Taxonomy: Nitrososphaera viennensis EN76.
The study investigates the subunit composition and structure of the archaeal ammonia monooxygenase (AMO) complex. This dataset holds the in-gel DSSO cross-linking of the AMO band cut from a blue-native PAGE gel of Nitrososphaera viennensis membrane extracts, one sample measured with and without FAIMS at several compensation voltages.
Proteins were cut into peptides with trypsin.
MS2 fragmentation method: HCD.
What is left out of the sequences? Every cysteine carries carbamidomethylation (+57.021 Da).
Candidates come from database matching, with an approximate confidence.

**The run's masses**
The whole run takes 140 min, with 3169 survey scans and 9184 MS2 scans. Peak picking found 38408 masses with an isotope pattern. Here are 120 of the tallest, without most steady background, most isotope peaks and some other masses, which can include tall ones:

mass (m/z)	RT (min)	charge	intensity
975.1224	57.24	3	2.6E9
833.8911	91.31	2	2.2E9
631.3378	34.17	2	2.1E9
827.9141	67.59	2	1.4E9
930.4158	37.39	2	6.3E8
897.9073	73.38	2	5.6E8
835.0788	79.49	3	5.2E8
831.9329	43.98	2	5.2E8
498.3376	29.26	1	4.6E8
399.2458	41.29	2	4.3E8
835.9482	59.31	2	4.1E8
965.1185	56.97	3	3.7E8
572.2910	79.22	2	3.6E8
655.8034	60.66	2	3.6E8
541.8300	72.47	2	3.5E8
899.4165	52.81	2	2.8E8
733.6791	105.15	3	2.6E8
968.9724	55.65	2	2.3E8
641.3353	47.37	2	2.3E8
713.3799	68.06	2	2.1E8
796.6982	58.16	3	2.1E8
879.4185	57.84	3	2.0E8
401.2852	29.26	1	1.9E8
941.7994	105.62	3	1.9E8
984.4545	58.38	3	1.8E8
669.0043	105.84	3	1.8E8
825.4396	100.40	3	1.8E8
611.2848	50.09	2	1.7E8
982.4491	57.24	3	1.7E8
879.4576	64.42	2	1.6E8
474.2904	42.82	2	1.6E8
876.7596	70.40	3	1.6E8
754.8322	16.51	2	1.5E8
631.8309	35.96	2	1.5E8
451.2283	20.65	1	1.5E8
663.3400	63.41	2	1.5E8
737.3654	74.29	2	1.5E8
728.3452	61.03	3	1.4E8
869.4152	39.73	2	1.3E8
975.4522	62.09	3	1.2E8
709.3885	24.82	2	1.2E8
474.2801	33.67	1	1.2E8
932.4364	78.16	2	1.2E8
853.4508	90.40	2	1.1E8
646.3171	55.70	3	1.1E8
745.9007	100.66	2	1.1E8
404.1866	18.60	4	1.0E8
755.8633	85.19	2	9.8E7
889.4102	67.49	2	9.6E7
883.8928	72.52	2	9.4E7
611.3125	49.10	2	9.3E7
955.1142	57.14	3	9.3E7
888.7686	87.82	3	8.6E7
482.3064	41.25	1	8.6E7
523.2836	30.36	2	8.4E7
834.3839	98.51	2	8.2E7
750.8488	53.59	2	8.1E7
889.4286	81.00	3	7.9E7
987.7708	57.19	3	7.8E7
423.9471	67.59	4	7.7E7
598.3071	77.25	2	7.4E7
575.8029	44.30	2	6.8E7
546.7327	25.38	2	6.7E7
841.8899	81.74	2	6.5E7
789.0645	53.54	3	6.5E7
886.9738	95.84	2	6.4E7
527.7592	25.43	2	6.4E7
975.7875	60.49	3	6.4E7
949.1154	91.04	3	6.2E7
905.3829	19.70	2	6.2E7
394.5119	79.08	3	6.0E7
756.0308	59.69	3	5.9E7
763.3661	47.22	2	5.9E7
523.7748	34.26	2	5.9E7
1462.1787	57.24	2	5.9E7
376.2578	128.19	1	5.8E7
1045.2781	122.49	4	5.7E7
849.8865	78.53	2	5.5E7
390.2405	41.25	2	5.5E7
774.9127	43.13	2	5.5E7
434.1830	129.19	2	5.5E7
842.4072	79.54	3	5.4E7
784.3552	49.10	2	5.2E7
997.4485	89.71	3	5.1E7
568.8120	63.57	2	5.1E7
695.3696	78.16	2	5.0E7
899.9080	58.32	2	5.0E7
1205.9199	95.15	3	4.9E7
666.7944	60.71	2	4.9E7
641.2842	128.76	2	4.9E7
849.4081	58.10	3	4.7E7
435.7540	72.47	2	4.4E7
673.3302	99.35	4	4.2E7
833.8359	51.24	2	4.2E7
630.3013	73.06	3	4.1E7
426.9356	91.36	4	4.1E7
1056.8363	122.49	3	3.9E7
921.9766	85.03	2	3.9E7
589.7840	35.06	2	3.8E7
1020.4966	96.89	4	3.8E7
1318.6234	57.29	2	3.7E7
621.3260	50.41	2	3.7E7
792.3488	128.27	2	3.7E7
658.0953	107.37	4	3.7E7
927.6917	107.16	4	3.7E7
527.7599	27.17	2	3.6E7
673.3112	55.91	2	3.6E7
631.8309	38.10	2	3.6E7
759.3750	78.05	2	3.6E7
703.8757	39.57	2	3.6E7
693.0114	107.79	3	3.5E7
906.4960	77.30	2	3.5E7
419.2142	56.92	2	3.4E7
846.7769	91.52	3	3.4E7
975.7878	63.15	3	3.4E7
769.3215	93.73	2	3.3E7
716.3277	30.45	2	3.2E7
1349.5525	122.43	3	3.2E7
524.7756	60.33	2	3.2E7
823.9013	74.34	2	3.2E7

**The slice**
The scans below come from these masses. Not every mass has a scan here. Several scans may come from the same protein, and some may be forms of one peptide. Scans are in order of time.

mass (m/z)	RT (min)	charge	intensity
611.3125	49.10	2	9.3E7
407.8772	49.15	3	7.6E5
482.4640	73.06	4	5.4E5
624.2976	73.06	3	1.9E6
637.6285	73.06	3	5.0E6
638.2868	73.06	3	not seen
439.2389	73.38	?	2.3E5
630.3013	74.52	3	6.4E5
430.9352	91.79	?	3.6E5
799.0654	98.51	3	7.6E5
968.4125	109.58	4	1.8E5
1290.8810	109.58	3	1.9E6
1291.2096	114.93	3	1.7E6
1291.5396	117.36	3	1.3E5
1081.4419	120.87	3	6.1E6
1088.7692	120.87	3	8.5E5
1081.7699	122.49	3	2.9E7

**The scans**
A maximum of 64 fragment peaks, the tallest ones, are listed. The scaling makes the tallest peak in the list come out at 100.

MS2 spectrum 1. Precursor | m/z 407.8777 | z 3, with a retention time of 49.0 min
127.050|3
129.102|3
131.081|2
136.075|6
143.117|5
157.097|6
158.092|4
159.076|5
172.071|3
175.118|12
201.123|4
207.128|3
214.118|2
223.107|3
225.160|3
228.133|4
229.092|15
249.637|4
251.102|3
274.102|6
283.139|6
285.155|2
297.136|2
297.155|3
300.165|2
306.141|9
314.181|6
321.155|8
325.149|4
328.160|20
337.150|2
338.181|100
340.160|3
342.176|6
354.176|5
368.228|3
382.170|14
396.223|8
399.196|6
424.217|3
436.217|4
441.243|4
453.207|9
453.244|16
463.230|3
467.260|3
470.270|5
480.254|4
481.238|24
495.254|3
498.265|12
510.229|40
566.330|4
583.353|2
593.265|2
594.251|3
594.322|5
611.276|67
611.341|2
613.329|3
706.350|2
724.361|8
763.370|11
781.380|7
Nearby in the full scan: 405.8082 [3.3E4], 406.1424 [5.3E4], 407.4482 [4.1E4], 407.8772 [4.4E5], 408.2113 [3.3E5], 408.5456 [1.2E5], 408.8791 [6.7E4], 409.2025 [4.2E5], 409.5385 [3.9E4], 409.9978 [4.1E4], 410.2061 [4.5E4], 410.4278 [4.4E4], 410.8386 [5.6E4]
Peak assignments: y(1) +R at 175.118, y(2) +Y at 338.181, y(3) +D at 453.207, y(4) +G at 510.229, y(5) +T at 611.276, y(5)++ at 306.141, y(6) +I at 724.361, y(7) +G at 781.380, b(2) +VG at 157.097, b(3) +G at 214.118, b(4) +N at 328.160, b(5) +L at 441.243, b(6) +G at 498.265, y(1)-NH3 at 158.092, y(2)-NH3 at 321.155, y(5)-H2O at 593.265, y(5)-NH3 at 594.251, y(5)-H2O++ at 297.136, y(6)-H2O at 706.350, y(7)-H2O at 763.370, b(5)-NH3 at 424.217, b(6)-H2O at 480.254, b(6)-NH3 at 481.238, b(7)-NH3 at 594.322, a(2) at 129.102, a(4) at 300.165, a(6) at 470.270, int. TG-CO at 131.081, int. TG at 159.076, int. GN at 172.071, int. NL at 228.133, int. GGN at 229.092, int. TGD at 274.102, int. GNL at 285.155, int. GGNL at 342.176, imm Y at 136.075
Peptide: VGGNLGITGDYR
Confidence: 0.99
Source protein: PEFG-CTERM sorting domain-containing protein (NVIE_013530, A0A060HPV9)

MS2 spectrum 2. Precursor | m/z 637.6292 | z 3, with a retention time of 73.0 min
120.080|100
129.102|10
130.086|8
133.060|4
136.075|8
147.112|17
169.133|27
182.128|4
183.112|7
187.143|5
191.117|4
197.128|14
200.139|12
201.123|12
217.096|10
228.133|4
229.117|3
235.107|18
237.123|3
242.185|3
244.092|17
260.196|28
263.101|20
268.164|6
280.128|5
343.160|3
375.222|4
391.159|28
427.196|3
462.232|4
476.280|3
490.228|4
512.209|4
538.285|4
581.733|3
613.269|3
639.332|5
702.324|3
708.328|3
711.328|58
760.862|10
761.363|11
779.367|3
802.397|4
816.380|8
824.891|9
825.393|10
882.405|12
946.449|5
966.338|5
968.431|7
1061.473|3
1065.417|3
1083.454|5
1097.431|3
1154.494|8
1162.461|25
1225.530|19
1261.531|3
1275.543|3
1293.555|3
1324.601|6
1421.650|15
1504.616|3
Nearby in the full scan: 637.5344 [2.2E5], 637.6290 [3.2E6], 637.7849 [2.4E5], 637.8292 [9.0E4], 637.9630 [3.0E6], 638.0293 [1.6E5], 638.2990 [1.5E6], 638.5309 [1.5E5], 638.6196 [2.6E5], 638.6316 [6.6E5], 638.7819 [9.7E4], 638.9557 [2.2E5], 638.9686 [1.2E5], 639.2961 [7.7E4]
Peak assignments: y(1) +K at 147.112, y(2) +L at 260.196, y(3) +D at 375.222, y(4) +Y at 538.285, y(5) +T at 639.332, y(6) +Y at 802.397, y(8) +GS at 946.449, y(9) +D[Cation:Na] at 1083.454, y(10) +A at 1154.494, y(11) +A at 1225.530, y(11)++ at 613.269, y(12) +V at 1324.601, y(13) +P at 1421.650, y(13)++ at 711.328, y(14)++ +V at 760.862, y(15)++ +Q at 824.891, y(16)++ +D at 882.405, b(2) +FD at 263.101, b(3) +Q at 391.159, b(4) +V at 490.228, y(1)-H2O at 129.102, y(1)-NH3 at 130.086, y(2)-H2O at 242.185, y(13)-H2O++ at 702.324, y(15)-NH3++ at 816.380, a(2) at 235.107, a(4) at 462.232, int. VP-CO at 169.133, int. VP at 197.128, int. QV-CO at 200.139, int. DL-CO at 201.123, int. QV at 228.133, int. DL at 229.117, int. DQ at 244.092, int. PVA at 268.164, int. DQV at 343.160, imm F at 120.080, imm Y at 136.075, y(14)++ isotope at 761.363, y(15)++ isotope at 825.393
Peptide: FDQVPVAADGSYTYDLK + a sodium ion in place of a proton (+21.982 Da) (site open)
Confidence: 0.90
Source protein: PEFG-CTERM sorting domain-containing protein (NVIE_013530, A0A060HPV9)

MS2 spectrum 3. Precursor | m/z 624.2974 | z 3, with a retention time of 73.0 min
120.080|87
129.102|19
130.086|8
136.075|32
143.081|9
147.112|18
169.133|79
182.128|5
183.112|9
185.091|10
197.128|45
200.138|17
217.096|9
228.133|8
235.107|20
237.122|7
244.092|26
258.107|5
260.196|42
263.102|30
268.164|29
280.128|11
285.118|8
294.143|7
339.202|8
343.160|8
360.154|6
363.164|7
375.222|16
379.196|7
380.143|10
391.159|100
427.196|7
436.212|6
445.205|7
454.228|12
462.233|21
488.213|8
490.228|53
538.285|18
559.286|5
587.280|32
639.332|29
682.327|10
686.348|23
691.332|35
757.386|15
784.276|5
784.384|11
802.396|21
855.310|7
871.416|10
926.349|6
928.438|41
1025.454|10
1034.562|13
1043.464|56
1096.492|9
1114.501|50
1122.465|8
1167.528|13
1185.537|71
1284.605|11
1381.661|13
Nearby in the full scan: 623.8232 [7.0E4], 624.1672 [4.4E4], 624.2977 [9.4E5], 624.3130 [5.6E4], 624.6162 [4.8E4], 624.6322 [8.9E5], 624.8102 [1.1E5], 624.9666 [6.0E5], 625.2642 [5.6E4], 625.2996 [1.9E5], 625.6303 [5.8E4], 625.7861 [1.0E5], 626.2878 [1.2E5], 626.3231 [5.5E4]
Compared with scan 2, this peptide measures about 40.00 Da lighter. The peaks in common include that scan's b(3), b(4), y(1), y(2), y(3), y(4), y(5) and y(6). Shifted by that mass: that scan's y(9) to 1043.464, y(10) to 1114.501, y(11) to 1185.537, y(12) to 1284.605, y(13) to 1381.661.
Peak assignments: y(1) +K at 147.112, y(2) +L at 260.196, y(3) +D at 375.222, y(4) +Y at 538.285, y(5) +T at 639.332, y(6) +Y at 802.396, y(7) +S[Dehydrated] at 871.416, y(7)++ at 436.212, y(8) +G at 928.438, y(9) +D at 1043.464, y(10) +A at 1114.501, y(11) +A at 1185.537, y(12) +V at 1284.605, y(13) +P at 1381.661, y(13)++ at 691.332, b(2) +FD at 263.102, b(3) +Q at 391.159, b(4) +V at 490.228, b(5) +P at 587.280, b(6) +V at 686.348, b(7) +A at 757.386, y(1)-H2O at 129.102, y(1)-NH3 at 130.086, y(6)-H2O at 784.384, y(9)-H2O at 1025.454, y(10)-H2O at 1096.492, y(11)-H2O at 1167.528, y(13)-H2O++ at 682.327, a(2) at 235.107, a(3) at 363.164, a(4) at 462.233, a(5) at 559.286, int. AA at 143.081, int. VP-CO at 169.133, int. VP at 197.128, int. QV-CO at 200.138, int. QV at 228.133, int. DQ at 244.092, int. AAD at 258.107, int. PVA at 268.164, int. PVAA at 339.202, int. DQV at 343.160, int. TYD at 380.143, int. PVAAD at 454.228, imm F at 120.080, imm Y at 136.075
Peptide: FDQVPVAADGS[Dehydrated]YTYDLK
Confidence: 0.90
Source protein: PEFG-CTERM sorting domain-containing protein (NVIE_013530, A0A060HPV9)

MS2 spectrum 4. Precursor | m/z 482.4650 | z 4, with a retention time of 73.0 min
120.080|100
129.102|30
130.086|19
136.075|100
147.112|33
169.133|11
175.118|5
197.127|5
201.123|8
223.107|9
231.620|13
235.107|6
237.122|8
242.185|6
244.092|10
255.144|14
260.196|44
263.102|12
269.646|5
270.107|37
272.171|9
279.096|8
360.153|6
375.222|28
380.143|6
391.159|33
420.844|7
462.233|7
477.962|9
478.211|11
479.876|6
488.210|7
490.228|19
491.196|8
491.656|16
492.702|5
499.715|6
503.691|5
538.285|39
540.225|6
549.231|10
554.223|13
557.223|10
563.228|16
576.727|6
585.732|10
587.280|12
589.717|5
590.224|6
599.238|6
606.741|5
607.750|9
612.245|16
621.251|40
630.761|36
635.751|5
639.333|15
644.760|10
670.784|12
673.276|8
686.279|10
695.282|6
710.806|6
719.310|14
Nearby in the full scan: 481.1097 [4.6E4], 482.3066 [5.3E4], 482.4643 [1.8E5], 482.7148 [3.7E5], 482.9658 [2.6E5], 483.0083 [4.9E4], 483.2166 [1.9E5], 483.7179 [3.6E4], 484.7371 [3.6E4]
Compared with scan 2, this peptide measures about 15.97 Da heavier. Recurring here: scan 2's b(2), b(3), b(4), y(1), y(2), y(3), y(4) and y(5). Moved by the same mass, divided by the ion's charge: scan 2's y(11)++ to 621.251, y(13)++ to 719.310.
Peak assignments: y(1) +K at 147.112, y(2) +L at 260.196, y(3) +D at 375.222, y(4) +Y at 538.285, y(4)++ at 269.646, y(5) +T at 639.333, y(10)++ at 585.732, y(11)++ +A at 621.251, y(12)++ +V at 670.784, y(13)++ +P at 719.310, b(2) +FD at 263.102, b(3) +Q at 391.159, b(4) +V at 490.228, b(5) +P at 587.280, y(1)-H2O at 129.102, y(1)-NH3 at 130.086, y(2)-H2O at 242.185, y(10)-H2O++ at 576.727, y(11)-H2O++ at 612.245, a(2) at 235.107, a(4) at 462.233, p-H2O++++ at 477.962, p-NH3++++ at 478.211, int. VP-CO at 169.133, int. VP at 197.127, int. DQ at 244.092, int. YD at 279.096, int. TYD at 380.143, imm F at 120.080, imm Y at 136.075
Peptide: FDQVPVAADGSYTYDLK and a calcium ion in place of two protons (+37.947 Da), position not fixed by the fragments
Confidence: 0.90
Source protein: PEFG-CTERM sorting domain-containing protein (NVIE_013530, A0A060HPV9)

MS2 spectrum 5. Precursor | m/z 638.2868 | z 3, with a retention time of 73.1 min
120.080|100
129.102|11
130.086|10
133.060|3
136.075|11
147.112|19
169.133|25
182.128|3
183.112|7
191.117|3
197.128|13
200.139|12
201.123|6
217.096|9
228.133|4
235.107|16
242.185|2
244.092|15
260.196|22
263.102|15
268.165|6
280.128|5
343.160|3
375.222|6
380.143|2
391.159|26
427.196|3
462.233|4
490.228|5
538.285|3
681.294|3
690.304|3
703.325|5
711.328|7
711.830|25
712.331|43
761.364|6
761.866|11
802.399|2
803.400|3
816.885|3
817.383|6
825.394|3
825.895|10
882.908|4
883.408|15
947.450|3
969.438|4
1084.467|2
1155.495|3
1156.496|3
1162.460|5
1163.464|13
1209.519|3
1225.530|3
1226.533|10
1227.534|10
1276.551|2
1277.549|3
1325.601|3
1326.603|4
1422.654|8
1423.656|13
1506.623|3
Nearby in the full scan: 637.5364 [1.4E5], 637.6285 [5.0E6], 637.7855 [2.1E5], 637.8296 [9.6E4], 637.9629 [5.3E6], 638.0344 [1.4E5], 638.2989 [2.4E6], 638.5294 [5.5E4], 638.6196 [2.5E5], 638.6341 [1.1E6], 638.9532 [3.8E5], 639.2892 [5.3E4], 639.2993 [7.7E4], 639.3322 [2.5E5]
Against scan 2, this peptide measures about 1.97 Da heavier. Shared peaks include that scan's b(2), b(3), b(4), y(1), y(2), y(3), y(4) and y(6). Moved by the same mass, divided by the ion's charge: scan 2's y(12) to 1326.603, y(13)++ to 712.331, y(14)++ to 761.866, y(15)++ to 825.895, y(16)++ to 883.408.
Peak assignments: y(1) +K at 147.112, y(2) +L at 260.196, y(3) +D at 375.222, y(4) +Y at 538.285, y(6) +YT at 802.399, y(10) at 1156.496, y(11) +A at 1227.534, y(12) +V at 1326.603, y(13) +P at 1423.656, y(13)++ at 712.331, y(14)++ +V at 761.866, y(15)++ +Q at 825.895, y(16)++ +D at 883.408, b(2) +FD at 263.102, b(3) +Q at 391.159, b(4) +V at 490.228, y(1)-H2O at 129.102, y(1)-NH3 at 130.086, y(11)-H2O at 1209.519, y(13)-H2O++ at 703.325, y(15)-H2O++ at 816.885, y(15)-NH3++ at 817.383, a(2) at 235.107, int. VP-CO at 169.133, int. VP at 197.128, int. QV at 228.133, imm F at 120.080, imm Y at 136.075
Peptide: FDQVPVAADGSYTYDLK and an aluminium ion in place of three protons (+23.958 Da), position not fixed by the fragments
Confidence: 0.90
Source protein: PEFG-CTERM sorting domain-containing protein (NVIE_013530, A0A060HPV9)

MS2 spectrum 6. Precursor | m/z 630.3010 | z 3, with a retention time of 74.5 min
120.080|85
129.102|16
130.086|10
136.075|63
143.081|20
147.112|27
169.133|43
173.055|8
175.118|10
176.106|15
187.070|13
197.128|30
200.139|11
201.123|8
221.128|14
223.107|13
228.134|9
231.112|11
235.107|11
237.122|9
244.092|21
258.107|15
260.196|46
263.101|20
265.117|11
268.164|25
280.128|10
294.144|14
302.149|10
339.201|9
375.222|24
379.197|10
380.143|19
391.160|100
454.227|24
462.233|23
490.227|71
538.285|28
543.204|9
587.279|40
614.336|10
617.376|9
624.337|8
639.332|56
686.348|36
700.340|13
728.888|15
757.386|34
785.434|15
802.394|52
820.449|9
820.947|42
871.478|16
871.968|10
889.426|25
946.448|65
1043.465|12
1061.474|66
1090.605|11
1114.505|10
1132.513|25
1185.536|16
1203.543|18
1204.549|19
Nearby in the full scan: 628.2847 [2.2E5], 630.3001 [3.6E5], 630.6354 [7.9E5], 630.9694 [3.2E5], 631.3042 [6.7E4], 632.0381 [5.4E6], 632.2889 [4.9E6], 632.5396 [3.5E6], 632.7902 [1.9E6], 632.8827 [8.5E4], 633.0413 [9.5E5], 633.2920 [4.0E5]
Against scan 3, this peptide measures about 18.01 Da heavier. Recurring here: that scan's b(6), b(7), y(1), y(2), y(3), y(4), y(5) and y(6). Moved by the same mass: that scan's y(7) to 889.426, y(8) to 946.448, y(9) to 1061.474, y(10) to 1132.513, y(11) to 1203.543.
Peak assignments: y(1) +K at 147.112, y(2) +L at 260.196, y(3) +D at 375.222, y(4) +Y at 538.285, y(5) +T at 639.332, y(6) +Y at 802.394, y(7) +S at 889.426, y(8) +G at 946.448, y(9) +D at 1061.474, y(10) +A at 1132.513, y(11) +A at 1203.543, y(13)++ +PV at 700.340, b(2) +FD at 263.101, b(3) +Q at 391.160, b(4) +V at 490.227, b(5) +P at 587.279, b(6) +V at 686.348, b(7) +A at 757.386, y(1)-H2O at 129.102, y(1)-NH3 at 130.086, y(9)-H2O at 1043.465, y(10)-H2O at 1114.505, y(11)-H2O at 1185.536, a(2) at 235.107, a(4) at 462.233, int. AA at 143.081, int. VP-CO at 169.133, int. DG at 173.055, int. AD at 187.070, int. VP at 197.128, int. QV-CO at 200.139, int. QV at 228.134, int. YT-CO at 237.122, int. DQ at 244.092, int. AAD at 258.107, int. YT at 265.117, int. PVA at 268.164, int. PVAA at 339.201, int. TYD at 380.143, int. PVAAD at 454.227, int. YTYD at 543.204, imm F at 120.080, imm Y at 136.075, y(11) isotope at 1204.549
Peptide: FDQVPVAADGSYTYDLK
Confidence: 0.99
Source protein: PEFG-CTERM sorting domain-containing protein (NVIE_013530, A0A060HPV9)

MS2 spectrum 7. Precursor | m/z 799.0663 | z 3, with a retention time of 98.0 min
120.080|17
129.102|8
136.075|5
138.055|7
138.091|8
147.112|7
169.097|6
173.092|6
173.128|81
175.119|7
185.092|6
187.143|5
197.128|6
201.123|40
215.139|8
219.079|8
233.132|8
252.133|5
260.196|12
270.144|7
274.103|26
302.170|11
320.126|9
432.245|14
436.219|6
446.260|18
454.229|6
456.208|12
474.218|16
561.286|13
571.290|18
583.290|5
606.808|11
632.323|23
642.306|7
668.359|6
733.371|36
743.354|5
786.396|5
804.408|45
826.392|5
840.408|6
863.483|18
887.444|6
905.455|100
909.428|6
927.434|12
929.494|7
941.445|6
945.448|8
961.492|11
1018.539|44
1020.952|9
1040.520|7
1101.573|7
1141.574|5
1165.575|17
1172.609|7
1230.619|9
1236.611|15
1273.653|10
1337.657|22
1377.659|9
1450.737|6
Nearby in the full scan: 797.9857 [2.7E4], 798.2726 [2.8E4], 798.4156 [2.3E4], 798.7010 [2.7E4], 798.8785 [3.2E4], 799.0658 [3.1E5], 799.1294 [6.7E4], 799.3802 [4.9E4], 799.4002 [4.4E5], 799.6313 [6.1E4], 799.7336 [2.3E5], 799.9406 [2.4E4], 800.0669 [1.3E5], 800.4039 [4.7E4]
Peak assignments: y(1) +K at 147.112, y(2) +L at 260.196, y(4) +GE at 446.260, y(5) +D at 561.286, y(6) +A at 632.323, y(7) +T at 733.371, y(8) +A at 804.408, y(9) +T at 905.455, y(10) +I at 1018.539, y(11) +M[Oxidation] at 1165.575, y(11)++ at 583.290, y(12) +A at 1236.611, y(13) +T at 1337.657, y(14) +I at 1450.737, y(19)++ at 961.492, b(2) +SL at 201.123, b(3) +T at 302.170, b(5) +GD at 474.218, b(7) +PA at 642.306, b(8) +T at 743.354, b(10) +TT at 945.448, b(13) +ITA at 1230.619, b(14) +M[Oxidation] at 1377.659, y(1)-H2O at 129.102, y(8)-H2O at 786.396, y(9)-H2O at 887.444, y(11)-CH4SO at 1101.573, y(12)-CH4SO at 1172.609, y(13)-CH4SO at 1273.653, y(19)-CH4SO++ at 929.494, b(5)-H2O at 456.208, b(9)-H2O at 826.392, b(10)-H2O at 927.434, b(11)-H2O at 1040.520, b(12)-H2O at 1141.574, a(2) at 173.128, int. PA at 169.097, int. AT at 173.092, int. LT-CO at 187.143, int. LT-H2O at 197.128, int. LT at 215.139, int. AM[Oxidation] at 219.079, int. PAT-H2O at 252.133, int. PAT at 270.144, int. TGD at 274.103, int. TAM[Oxidation] at 320.126
Peptide: SLTGDPATTTITAM[Oxidation]ITATADGELK
Confidence: 0.99
Source protein: PEFG-CTERM sorting domain-containing protein (NVIE_013530, A0A060HPV9)

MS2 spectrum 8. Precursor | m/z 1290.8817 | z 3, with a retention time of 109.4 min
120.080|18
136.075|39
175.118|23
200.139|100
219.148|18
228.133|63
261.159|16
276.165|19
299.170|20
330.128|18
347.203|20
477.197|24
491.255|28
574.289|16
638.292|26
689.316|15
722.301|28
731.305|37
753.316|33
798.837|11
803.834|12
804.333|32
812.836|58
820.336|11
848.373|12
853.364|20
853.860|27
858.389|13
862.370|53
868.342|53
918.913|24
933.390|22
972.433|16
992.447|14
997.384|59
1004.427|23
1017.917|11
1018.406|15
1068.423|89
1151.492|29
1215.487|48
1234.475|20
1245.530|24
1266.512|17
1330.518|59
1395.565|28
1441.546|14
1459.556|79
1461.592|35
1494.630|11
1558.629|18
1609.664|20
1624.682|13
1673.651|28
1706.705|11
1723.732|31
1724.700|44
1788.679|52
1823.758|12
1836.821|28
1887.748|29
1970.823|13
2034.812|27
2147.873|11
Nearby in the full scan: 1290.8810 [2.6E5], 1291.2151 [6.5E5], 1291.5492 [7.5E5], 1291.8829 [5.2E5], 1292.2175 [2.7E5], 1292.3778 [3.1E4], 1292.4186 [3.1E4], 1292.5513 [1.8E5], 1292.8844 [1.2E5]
Peak assignments: y(1) +R at 175.118, y(2) +T at 276.165, y(3) +A at 347.203, y(5) +GS at 491.255, y(6) +M[Oxidation] at 638.292, y(7) +D at 753.316, y(8) +D at 868.342, y(9) +E at 997.384, y(10) +A at 1068.423, y(11) +F at 1215.487, y(12) +D at 1330.518, y(13) +E at 1459.556, y(14) +V at 1558.629, y(15) +D at 1673.651, y(16) +D at 1788.679, y(17) +V at 1887.748, y(18) +F at 2034.812, y(18)++ at 1017.917, b(2) +NI at 228.133, b(3) +A at 299.170, b(8) at 858.389, b(9) +N at 972.433, b(12) +GTD at 1245.530, b(14) +SE at 1461.592, b(14)++ at 731.305, b(15)++ +Y at 812.836, b(16) +V at 1723.732, b(16)++ at 862.370, b(17) +I at 1836.821, b(17)++ at 918.913, b(18)++ +F at 992.447, y(6)-CH4SO at 574.289, y(7)-CH4SO at 689.316, y(9)-CH4SO at 933.390, y(10)-CH4SO at 1004.427, y(11)-CH4SO at 1151.492, y(12)-CH4SO at 1266.512, y(13)-CH4SO at 1395.565, y(13)-H2O at 1441.546, y(14)-CH4SO at 1494.630, y(15)-CH4SO at 1609.664, y(17)-CH4SO at 1823.758, y(18)-CH4SO at 1970.823, b(14)-H2O++ at 722.301, b(15)-H2O++ at 803.834, b(16)-NH3 at 1706.705, b(16)-H2O++ at 853.364, b(16)-NH3++ at 853.860, a(2) at 200.139, int. IF at 261.159, int. VDD at 330.128, int. FVDD at 477.197, imm F at 120.080, imm Y at 136.075
Peptide: NIADSKNDNGTDSEYVIFVDDVEDFAEDDM[Oxidation]GSATR
Confidence: 0.99
Source protein: PEFG-CTERM sorting domain-containing protein (NVIE_013530, A0A060HPV9)

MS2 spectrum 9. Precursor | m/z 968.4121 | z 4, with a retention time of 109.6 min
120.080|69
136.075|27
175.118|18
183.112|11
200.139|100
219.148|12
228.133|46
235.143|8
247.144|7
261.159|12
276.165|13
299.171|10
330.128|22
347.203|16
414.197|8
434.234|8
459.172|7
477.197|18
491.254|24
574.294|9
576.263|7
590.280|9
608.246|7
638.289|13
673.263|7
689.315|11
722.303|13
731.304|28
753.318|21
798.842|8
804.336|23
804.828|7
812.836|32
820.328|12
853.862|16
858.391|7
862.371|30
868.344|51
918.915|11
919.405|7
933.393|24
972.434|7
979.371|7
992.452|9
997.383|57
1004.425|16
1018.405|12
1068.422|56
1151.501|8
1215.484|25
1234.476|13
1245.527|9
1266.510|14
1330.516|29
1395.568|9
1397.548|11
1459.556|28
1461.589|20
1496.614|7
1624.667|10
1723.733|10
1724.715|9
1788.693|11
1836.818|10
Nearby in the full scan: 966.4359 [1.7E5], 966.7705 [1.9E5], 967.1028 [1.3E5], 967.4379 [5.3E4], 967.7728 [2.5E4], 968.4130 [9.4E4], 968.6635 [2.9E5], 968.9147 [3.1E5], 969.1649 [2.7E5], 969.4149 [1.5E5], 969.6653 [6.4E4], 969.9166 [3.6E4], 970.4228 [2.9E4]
Same neutral mass as scan 8, in a different charge state and at about the same time. Recurring here: scan 8's y(7), y(8), y(9), y(10), y(11), y(12), y(13) and y(16).
Peak assignments: y(1) +R at 175.118, y(2) +T at 276.165, y(3) +A at 347.203, y(4) +S at 434.234, y(5) +G at 491.254, y(6) +M[Oxidation] at 638.289, y(7) +D at 753.318, y(8) +D at 868.344, y(9) +E at 997.383, y(10) +A at 1068.422, y(11) +F at 1215.484, y(11)++ at 608.246, y(12) +D at 1330.516, y(13) +E at 1459.556, y(16) +DDV at 1788.693, b(2) +NI at 228.133, b(3) +A at 299.171, b(4) +D at 414.197, b(8) at 858.391, b(9) +N at 972.434, b(12) +GTD at 1245.527, b(14)++ +SE at 731.304, b(15) +Y at 1624.667, b(15)++ at 812.836, b(16) +V at 1723.733, b(16)++ at 862.371, b(17) +I at 1836.818, b(17)++ at 918.915, b(18)++ +F at 992.452, y(6)-CH4SO at 574.294, y(7)-CH4SO at 689.315, y(9)-CH4SO at 933.393, y(9)-H2O at 979.371, y(10)-CH4SO at 1004.425, y(12)-CH4SO at 1266.510, y(13)-CH4SO at 1395.568, b(14)-H2O++ at 722.303, b(16)-NH3++ at 853.862, a(2) at 200.139, int. FV-CO at 219.148, int. FV at 247.144, int. IF at 261.159, int. VDD at 330.128, int. DDVE at 459.172, int. FVDD at 477.197, imm F at 120.080, imm Y at 136.075
Peptide: NIADSKNDNGTDSEYVIFVDDVEDFAEDDM[Oxidation]GSATR
Confidence: 0.99
Source protein: PEFG-CTERM sorting domain-containing protein (NVIE_013530, A0A060HPV9)

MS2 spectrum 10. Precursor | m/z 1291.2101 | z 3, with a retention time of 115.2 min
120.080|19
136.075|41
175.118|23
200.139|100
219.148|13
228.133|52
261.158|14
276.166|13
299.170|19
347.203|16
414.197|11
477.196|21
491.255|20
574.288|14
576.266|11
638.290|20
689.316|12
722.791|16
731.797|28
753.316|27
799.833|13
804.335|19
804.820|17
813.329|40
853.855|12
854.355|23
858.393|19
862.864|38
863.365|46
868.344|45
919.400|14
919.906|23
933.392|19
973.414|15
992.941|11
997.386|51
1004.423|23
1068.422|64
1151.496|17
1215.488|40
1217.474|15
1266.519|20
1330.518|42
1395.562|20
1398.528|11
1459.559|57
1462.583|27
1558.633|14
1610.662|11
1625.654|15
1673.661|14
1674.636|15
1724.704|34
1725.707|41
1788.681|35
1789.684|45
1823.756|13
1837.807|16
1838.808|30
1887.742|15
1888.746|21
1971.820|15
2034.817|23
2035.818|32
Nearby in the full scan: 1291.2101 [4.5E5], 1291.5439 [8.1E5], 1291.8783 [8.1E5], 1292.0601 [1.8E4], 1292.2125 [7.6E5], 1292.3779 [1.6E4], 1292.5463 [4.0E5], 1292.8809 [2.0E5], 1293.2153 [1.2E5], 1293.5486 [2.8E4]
Against scan 8, this peptide measures about 0.99 Da heavier. Recurring here: scan 8's y(11), y(12), y(13), y(14), y(15), y(16), y(17) and y(18). Moved by the same mass, divided by the ion's charge: that scan's b(9) to 973.414, b(14) to 1462.583, b(14)++ to 731.797, b(15)++ to 813.329, b(16) to 1724.704.
Peak assignments: y(1) +R at 175.118, y(2) +T at 276.166, y(3) +A at 347.203, y(5) +GS at 491.255, y(6) +M[Oxidation] at 638.290, y(7) +D at 753.316, y(8) +D at 868.344, y(9) +E at 997.386, y(10) +A at 1068.422, y(11) +F at 1215.488, y(12) +D at 1330.518, y(13) +E at 1459.559, y(14) +V at 1558.633, y(15) +D at 1673.661, y(16) +D at 1788.681, y(17) +V at 1887.742, y(18) +F at 2034.817, b(2) +NI at 228.133, b(3) +A at 299.170, b(4) +D at 414.197, b(8) at 858.393, b(9) +N[Deamidated] at 973.414, b(14) at 1462.583, b(14)++ at 731.797, b(15) +Y at 1625.654, b(15)++ at 813.329, b(16) +V at 1724.704, b(16)++ at 862.864, b(17) +I at 1837.807, b(17)++ at 919.400, b(18)++ +F at 992.941, y(6)-CH4SO at 574.288, y(7)-CH4SO at 689.316, y(9)-CH4SO at 933.392, y(10)-CH4SO at 1004.423, y(11)-CH4SO at 1151.496, y(12)-CH4SO at 1266.519, y(13)-CH4SO at 1395.562, y(17)-CH4SO at 1823.756, b(14)-H2O++ at 722.791, b(15)-NH3++ at 804.820, b(16)-H2O++ at 853.855, b(16)-NH3++ at 854.355, a(2) at 200.139, int. IF at 261.158, int. FVDD at 477.196, imm F at 120.080, imm Y at 136.075, b(16)++ isotope at 863.365, b(17)++ isotope at 919.906, b(16) isotope at 1725.707, y(16) isotope at 1789.684, b(17) isotope at 1838.808, y(17) isotope at 1888.746, y(18) isotope at 2035.818
Peptide: NIADSKNDN[Deamidated]GTDSEYVIFVDDVEDFAEDDM[Oxidation]GSATR
Confidence: 0.95
Source protein: PEFG-CTERM sorting domain-containing protein (NVIE_013530, A0A060HPV9)

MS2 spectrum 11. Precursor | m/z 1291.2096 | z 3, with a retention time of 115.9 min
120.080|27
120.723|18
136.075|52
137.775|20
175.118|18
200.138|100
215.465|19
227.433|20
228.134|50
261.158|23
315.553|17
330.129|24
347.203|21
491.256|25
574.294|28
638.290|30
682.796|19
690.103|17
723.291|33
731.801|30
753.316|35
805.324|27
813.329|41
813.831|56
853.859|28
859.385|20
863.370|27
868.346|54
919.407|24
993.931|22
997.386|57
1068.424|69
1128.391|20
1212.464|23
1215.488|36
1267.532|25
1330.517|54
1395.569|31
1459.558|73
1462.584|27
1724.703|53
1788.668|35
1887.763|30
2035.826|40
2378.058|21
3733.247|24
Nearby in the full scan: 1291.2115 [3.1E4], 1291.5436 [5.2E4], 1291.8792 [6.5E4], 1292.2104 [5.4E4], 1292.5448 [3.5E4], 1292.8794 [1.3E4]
The same precursor as scan 10. A modification may sit on another residue here, which would move the fragments between the two sites. The peaks in common include scan 10's y(8), y(9), y(10), y(11), y(12), y(13), y(16) and y(17).
Peak assignments: y(1) +R at 175.118, y(3) +AT at 347.203, y(5) +GS at 491.256, y(6) +M[Oxidation] at 638.290, y(7) +D at 753.316, y(8) +D at 868.346, y(9) +E at 997.386, y(10) +A at 1068.424, y(11) +F at 1215.488, y(12) +D at 1330.517, y(13) +E at 1459.558, y(16) +DDV at 1788.668, y(17) +V at 1887.763, b(2) +NI at 228.134, b(8) at 859.385, b(14) at 1462.584, b(14)++ at 731.801, b(15)++ +Y at 813.329, b(16) +V at 1724.703, b(17)++ +I at 919.407, y(6)-CH4SO at 574.294, y(13)-CH4SO at 1395.569, b(14)-NH3++ at 723.291, b(16)-H2O++ at 853.859, a(2) at 200.138, int. IF at 261.158, int. VDD at 330.129, imm F at 120.080, imm Y at 136.075, b(15)++ isotope at 813.831
Peptide: NIADSKN[Deamidated]DNGTDSEYVIFVDDVEDFAEDDM[Oxidation]GSATR
Confidence: 0.55
Not ruled out: NIADSKNDN[Deamidated]GTDSEYVIFVDDVEDFAEDDM[Oxidation]GSATR, 0.35
Source protein: PEFG-CTERM sorting domain-containing protein (NVIE_013530, A0A060HPV9)

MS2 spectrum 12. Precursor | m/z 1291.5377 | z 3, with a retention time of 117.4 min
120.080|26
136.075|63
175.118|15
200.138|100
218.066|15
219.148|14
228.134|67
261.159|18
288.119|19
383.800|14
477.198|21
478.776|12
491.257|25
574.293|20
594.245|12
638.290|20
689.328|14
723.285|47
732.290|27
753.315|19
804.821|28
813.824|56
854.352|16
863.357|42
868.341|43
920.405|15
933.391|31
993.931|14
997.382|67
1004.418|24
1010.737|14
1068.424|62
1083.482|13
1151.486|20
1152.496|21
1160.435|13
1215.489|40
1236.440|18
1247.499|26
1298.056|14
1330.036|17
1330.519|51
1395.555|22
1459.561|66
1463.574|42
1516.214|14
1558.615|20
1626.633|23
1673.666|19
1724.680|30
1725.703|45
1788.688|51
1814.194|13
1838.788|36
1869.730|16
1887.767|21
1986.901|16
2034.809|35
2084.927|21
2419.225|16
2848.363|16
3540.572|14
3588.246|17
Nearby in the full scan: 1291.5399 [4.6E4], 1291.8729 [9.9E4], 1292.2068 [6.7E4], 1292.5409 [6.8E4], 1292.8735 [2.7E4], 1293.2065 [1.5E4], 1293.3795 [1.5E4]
Relative to scan 10, this peptide measures about 0.98 Da heavier. The peaks in common include that scan's y(11), y(12), y(13), y(14), y(15), y(16), y(17) and y(18). Moved by the same mass, divided by the ion's charge: that scan's b(14) to 1463.574, b(14)++ to 732.290, b(15) to 1626.633, b(15)++ to 813.824, b(16) to 1725.703.
Peak assignments: y(1) +R at 175.118, y(5) at 491.257, y(6) +M[Oxidation] at 638.290, y(7) +D at 753.315, y(8) +D at 868.341, y(9) +E at 997.382, y(10) +A at 1068.424, y(11) +F at 1215.489, y(12) +D at 1330.519, y(13) +E at 1459.561, y(14) +V at 1558.615, y(15) +D at 1673.666, y(16) +D at 1788.688, y(17) +V at 1887.767, y(18) +F at 2034.809, b(2) +NI at 228.134, b(12) at 1247.499, b(14) +SE at 1463.574, b(14)++ at 732.290, b(15) +Y at 1626.633, b(15)++ at 813.824, b(16) +V at 1725.703, b(16)++ at 863.357, b(17) +I at 1838.788, b(19) +FV at 2084.927, y(6)-CH4SO at 574.293, y(9)-CH4SO at 933.391, y(11)-CH4SO at 1151.486, y(13)-CH4SO at 1395.555, y(16)-CH4SO at 1724.680, y(17)-H2O at 1869.730, b(14)-H2O++ at 723.285, b(15)-H2O++ at 804.821, b(16)-H2O++ at 854.352, a(2) at 200.138, int. IF at 261.159, int. FVDD at 477.198, imm F at 120.080, imm Y at 136.075, y(11)-CH4SO isotope at 1152.496
Peptide: NIADSKN[Deamidated]DN[Deamidated]GTDSEYVIFVDDVEDFAEDDM[Oxidation]GSATR
Confidence: 0.85
Source protein: PEFG-CTERM sorting domain-containing protein (NVIE_013530, A0A060HPV9)

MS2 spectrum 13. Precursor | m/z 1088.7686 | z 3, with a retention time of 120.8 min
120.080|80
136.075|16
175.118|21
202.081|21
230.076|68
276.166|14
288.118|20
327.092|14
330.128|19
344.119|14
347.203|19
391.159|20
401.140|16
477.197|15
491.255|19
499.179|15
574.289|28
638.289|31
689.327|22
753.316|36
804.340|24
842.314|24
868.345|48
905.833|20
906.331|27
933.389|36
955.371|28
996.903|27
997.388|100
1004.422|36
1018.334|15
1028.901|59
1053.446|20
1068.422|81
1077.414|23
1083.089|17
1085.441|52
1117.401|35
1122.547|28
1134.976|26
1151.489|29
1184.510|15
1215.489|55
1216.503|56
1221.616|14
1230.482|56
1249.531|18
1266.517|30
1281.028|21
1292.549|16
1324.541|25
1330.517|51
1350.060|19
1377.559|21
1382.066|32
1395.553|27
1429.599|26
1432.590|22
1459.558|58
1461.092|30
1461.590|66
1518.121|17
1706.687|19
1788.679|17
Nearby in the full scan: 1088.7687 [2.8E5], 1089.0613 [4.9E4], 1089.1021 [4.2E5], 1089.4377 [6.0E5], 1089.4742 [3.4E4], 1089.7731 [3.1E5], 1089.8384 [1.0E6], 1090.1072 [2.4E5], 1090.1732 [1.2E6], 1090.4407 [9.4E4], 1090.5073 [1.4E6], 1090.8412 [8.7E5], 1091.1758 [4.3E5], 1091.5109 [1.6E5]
Compared with scan 9, the neutral mass is about 606.34 Da lighter. Recurring here: scan 9's y(6), y(7), y(8), y(9), y(10), y(11), y(12) and y(13).
Peak assignments: y(1) +R at 175.118, y(2) +T at 276.166, y(3) +A at 347.203, y(5) +GS at 491.255, y(6) +M[Oxidation] at 638.289, y(7) +D at 753.316, y(8) +D at 868.345, y(9) +E at 997.388, y(10) +A at 1068.422, y(11) +F at 1215.489, y(12) +D at 1330.517, y(13) +E at 1459.558, y(16)++ +D[Cation:Na]DV at 905.833, y(17)++ +V at 955.371, y(18)++ +F at 1028.901, y(19)++ +I at 1085.441, y(20)++ +V at 1134.976, y(21)++ +Y at 1216.503, y(22)++ +E at 1281.028, y(23)++ +S at 1324.541, y(24)++ +D at 1382.066, y(25)++ +T at 1432.590, y(26)++ +G at 1461.092, y(27)++ +N at 1518.121, b(2) +ND at 230.076, b(3) +N at 344.119, b(4) +G at 401.140, b(15) at 1706.687, y(6)-CH4SO at 574.289, y(8)-CH4SO at 804.340, y(9)-CH4SO at 933.389, y(10)-CH4SO at 1004.422, y(11)-CH4SO at 1151.489, y(12)-CH4SO at 1266.517, y(13)-CH4SO at 1395.553, y(18)-CH4SO++ at 996.903, y(19)-CH4SO++ at 1053.446, y(21)-CH4SO++ at 1184.510, y(23)-CH4SO++ at 1292.549, y(24)-CH4SO++ at 1350.060, b(3)-NH3 at 327.092, b(10)-H2O at 1077.414, a(2) at 202.081, p-NH3+++ at 1083.089, int. FVD[Cation:Na]D at 499.179, imm F at 120.080, imm Y at 136.075, y(16)++ isotope at 906.331, y(26)++ isotope at 1461.590
Peptide: NDNGTDSEYVIFVDDVEDFAEDDM[Oxidation]GSATR with a sodium ion in place of a proton (+21.982 Da) (unlocalised)
Confidence: 0.90
Source protein: PEFG-CTERM sorting domain-containing protein (NVIE_013530, A0A060HPV9)

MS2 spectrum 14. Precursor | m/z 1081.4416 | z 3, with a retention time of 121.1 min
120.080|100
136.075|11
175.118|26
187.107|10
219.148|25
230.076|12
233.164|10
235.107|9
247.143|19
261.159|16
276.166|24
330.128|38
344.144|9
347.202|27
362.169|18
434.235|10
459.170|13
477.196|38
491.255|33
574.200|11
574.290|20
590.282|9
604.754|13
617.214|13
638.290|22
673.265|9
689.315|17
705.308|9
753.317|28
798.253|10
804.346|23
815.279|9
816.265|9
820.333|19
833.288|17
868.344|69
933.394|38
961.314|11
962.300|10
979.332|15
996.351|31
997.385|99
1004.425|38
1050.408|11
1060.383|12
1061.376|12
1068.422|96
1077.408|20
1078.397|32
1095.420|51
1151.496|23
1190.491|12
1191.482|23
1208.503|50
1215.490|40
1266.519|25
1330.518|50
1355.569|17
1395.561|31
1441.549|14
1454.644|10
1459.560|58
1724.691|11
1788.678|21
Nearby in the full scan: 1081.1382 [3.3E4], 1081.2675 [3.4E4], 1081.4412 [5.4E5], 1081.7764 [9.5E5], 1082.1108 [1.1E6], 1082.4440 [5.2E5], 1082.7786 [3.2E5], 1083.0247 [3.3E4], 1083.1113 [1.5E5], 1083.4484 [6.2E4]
Compared with scan 13, the neutral mass is about 21.98 Da lighter. Shared peaks include that scan's y(6), y(7), y(8), y(9), y(10), y(11), y(12) and y(13).
Peak assignments: y(1) +R at 175.118, y(2) +T at 276.166, y(3) +A at 347.202, y(4) +S at 434.235, y(5) +G at 491.255, y(6) +M[Oxidation] at 638.290, y(7) +D at 753.317, y(8) +D at 868.344, y(9) +E at 997.385, y(10) +A at 1068.422, y(11) +F at 1215.490, y(12) +D at 1330.518, y(13) +E at 1459.560, y(16) +DDV at 1788.678, b(2) +ND at 230.076, b(6) at 617.214, b(8) +SE at 833.288, b(9) +Y at 996.351, b(10) +V at 1095.420, b(11) +I at 1208.503, b(12) +F at 1355.569, b(13) +V at 1454.644, y(6)-CH4SO at 574.290, y(7)-CH4SO at 689.315, y(8)-CH4SO at 804.346, y(9)-CH4SO at 933.394, y(10)-CH4SO at 1004.425, y(10)-H2O at 1050.408, y(11)-CH4SO at 1151.496, y(12)-CH4SO at 1266.519, y(13)-CH4SO at 1395.561, y(13)-H2O at 1441.549, y(16)-CH4SO at 1724.691, b(8)-H2O at 815.279, b(8)-NH3 at 816.265, b(9)-NH3 at 979.332, b(10)-H2O at 1077.408, b(10)-NH3 at 1078.397, b(11)-H2O at 1190.491, b(11)-NH3 at 1191.482, int. FV-CO at 219.148, int. IF-CO at 233.164, int. FV at 247.143, int. IF at 261.159, int. VDD at 330.128, int. DVE at 344.144, int. FVD at 362.169, int. DDVE at 459.170, int. FVDD at 477.196, imm F at 120.080, imm Y at 136.075
Peptide: NDNGTDSEYVIFVDDVEDFAEDDM[Oxidation]GSATR
Confidence: 0.99
Source protein: PEFG-CTERM sorting domain-containing protein (NVIE_013530, A0A060HPV9)

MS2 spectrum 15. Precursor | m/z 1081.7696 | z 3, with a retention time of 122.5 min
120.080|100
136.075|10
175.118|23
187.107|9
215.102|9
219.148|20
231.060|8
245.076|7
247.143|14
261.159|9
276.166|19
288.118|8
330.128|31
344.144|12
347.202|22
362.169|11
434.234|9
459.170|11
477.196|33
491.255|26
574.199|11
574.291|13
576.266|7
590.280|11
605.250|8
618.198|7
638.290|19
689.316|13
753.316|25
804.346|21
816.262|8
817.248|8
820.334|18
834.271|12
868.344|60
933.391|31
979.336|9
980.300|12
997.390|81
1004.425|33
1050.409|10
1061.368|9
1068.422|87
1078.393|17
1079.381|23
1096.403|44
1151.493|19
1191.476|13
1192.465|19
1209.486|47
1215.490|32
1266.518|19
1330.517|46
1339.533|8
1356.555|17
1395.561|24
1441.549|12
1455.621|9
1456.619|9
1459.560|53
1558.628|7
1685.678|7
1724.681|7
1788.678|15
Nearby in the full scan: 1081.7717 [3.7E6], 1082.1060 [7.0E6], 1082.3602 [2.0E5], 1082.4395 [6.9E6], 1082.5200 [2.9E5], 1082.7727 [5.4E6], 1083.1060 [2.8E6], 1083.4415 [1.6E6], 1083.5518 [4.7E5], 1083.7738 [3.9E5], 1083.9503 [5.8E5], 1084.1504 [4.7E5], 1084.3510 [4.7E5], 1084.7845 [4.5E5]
Peak assignments: y(1) +R at 175.118, y(2) +T at 276.166, y(3) +A at 347.202, y(4) +S at 434.234, y(5) +G at 491.255, y(6) +M[Oxidation] at 638.290, y(7) +D at 753.316, y(8) +D at 868.344, y(9) +E at 997.390, y(10) +A at 1068.422, y(11) +F at 1215.490, y(12) +D at 1330.517, y(13) +E at 1459.560, y(14) +V at 1558.628, y(16) +DD at 1788.678, b(6) at 618.198, b(8) +SE at 834.271, b(10) +YV at 1096.403, b(11) +I at 1209.486, b(12) +F at 1356.555, b(13) +V at 1455.621, b(15) +DD at 1685.678, y(6)-CH4SO at 574.291, y(7)-CH4SO at 689.316, y(8)-CH4SO at 804.346, y(9)-CH4SO at 933.391, y(10)-CH4SO at 1004.425, y(10)-H2O at 1050.409, y(11)-CH4SO at 1151.493, y(12)-CH4SO at 1266.518, y(13)-CH4SO at 1395.561, y(13)-H2O at 1441.549, y(16)-CH4SO at 1724.681, b(8)-H2O at 816.262, b(8)-NH3 at 817.248, b(9)-NH3 at 980.300, b(10)-H2O at 1078.393, b(10)-NH3 at 1079.381, b(11)-H2O at 1191.476, b(11)-NH3 at 1192.465, b(12)-NH3 at 1339.533, int. VD-CO at 187.107, int. VD at 215.102, int. FV-CO at 219.148, int. DN[Deamidated] at 231.060, int. ED at 245.076, int. FV at 247.143, int. IF at 261.159, int. VDD at 330.128, int. DVE at 344.144, int. FVD at 362.169, int. DDVE at 459.170, int. FVDD at 477.196, imm F at 120.080, imm Y at 136.075, b(13) isotope at 1456.619
Peptide: NDN[Deamidated]GTDSEYVIFVDDVEDFAEDDM[Oxidation]GSATR
Confidence: 0.50
Not ruled out: N[Deamidated]DNGTDSEYVIFVDDVEDFAEDDM[Oxidation]GSATR, 0.45
Source protein: PEFG-CTERM sorting domain-containing protein (NVIE_013530, A0A060HPV9)

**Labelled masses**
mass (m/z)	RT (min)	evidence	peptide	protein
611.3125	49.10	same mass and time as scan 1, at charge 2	VGGNLGITGDYR	PEFG-CTERM sorting domain-containing protein (A0A060HPV9)
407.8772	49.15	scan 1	VGGNLGITGDYR	PEFG-CTERM sorting domain-containing protein (A0A060HPV9)
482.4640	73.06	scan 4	FDQVPVAADGSYTYDLK, carrying a calcium ion in place of two protons (+37.947 Da) at an undetermined site	PEFG-CTERM sorting domain-containing protein (A0A060HPV9)
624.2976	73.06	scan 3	FDQVPVAADGS[Dehydrated]YTYDLK	PEFG-CTERM sorting domain-containing protein (A0A060HPV9)
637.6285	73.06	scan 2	FDQVPVAADGSYTYDLK plus a sodium ion in place of a proton (+21.982 Da), site not determined	PEFG-CTERM sorting domain-containing protein (A0A060HPV9)
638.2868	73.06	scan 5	FDQVPVAADGSYTYDLK with an aluminium ion in place of three protons (+23.958 Da) (unlocalised)	PEFG-CTERM sorting domain-containing protein (A0A060HPV9)
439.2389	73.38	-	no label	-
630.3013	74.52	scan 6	FDQVPVAADGSYTYDLK	PEFG-CTERM sorting domain-containing protein (A0A060HPV9)
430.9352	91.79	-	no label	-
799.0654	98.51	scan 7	SLTGDPATTTITAM[Oxidation]ITATADGELK	PEFG-CTERM sorting domain-containing protein (A0A060HPV9)
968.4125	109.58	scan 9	NIADSKNDNGTDSEYVIFVDDVEDFAEDDM[Oxidation]GSATR	PEFG-CTERM sorting domain-containing protein (A0A060HPV9)
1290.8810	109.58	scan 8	NIADSKNDNGTDSEYVIFVDDVEDFAEDDM[Oxidation]GSATR	PEFG-CTERM sorting domain-containing protein (A0A060HPV9)
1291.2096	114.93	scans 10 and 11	NIADSKNDN[Deamidated]GTDSEYVIFVDDVEDFAEDDM[Oxidation]GSATR	PEFG-CTERM sorting domain-containing protein (A0A060HPV9)
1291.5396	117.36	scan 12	NIADSKN[Deamidated]DN[Deamidated]GTDSEYVIFVDDVEDFAEDDM[Oxidation]GSATR	PEFG-CTERM sorting domain-containing protein (A0A060HPV9)
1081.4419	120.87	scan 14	NDNGTDSEYVIFVDDVEDFAEDDM[Oxidation]GSATR	PEFG-CTERM sorting domain-containing protein (A0A060HPV9)
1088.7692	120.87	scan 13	NDNGTDSEYVIFVDDVEDFAEDDM[Oxidation]GSATR with a sodium ion in place of a proton (+21.982 Da) (unlocalised)	PEFG-CTERM sorting domain-containing protein (A0A060HPV9)
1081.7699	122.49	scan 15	NDN[Deamidated]GTDSEYVIFVDDVEDFAEDDM[Oxidation]GSATR (site uncertain)	PEFG-CTERM sorting domain-containing protein (A0A060HPV9)

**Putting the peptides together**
- Scans 1, 2, 3, 4, 5, 6, 7, 8, 9, 10, 11, 12, 13, 14 and 15: 5 peptides of PEFG-CTERM sorting domain-containing protein (NVIE_013530, A0A060HPV9). These scans cover residues 77-105, 153-176 and 182-216 of its 271 residues.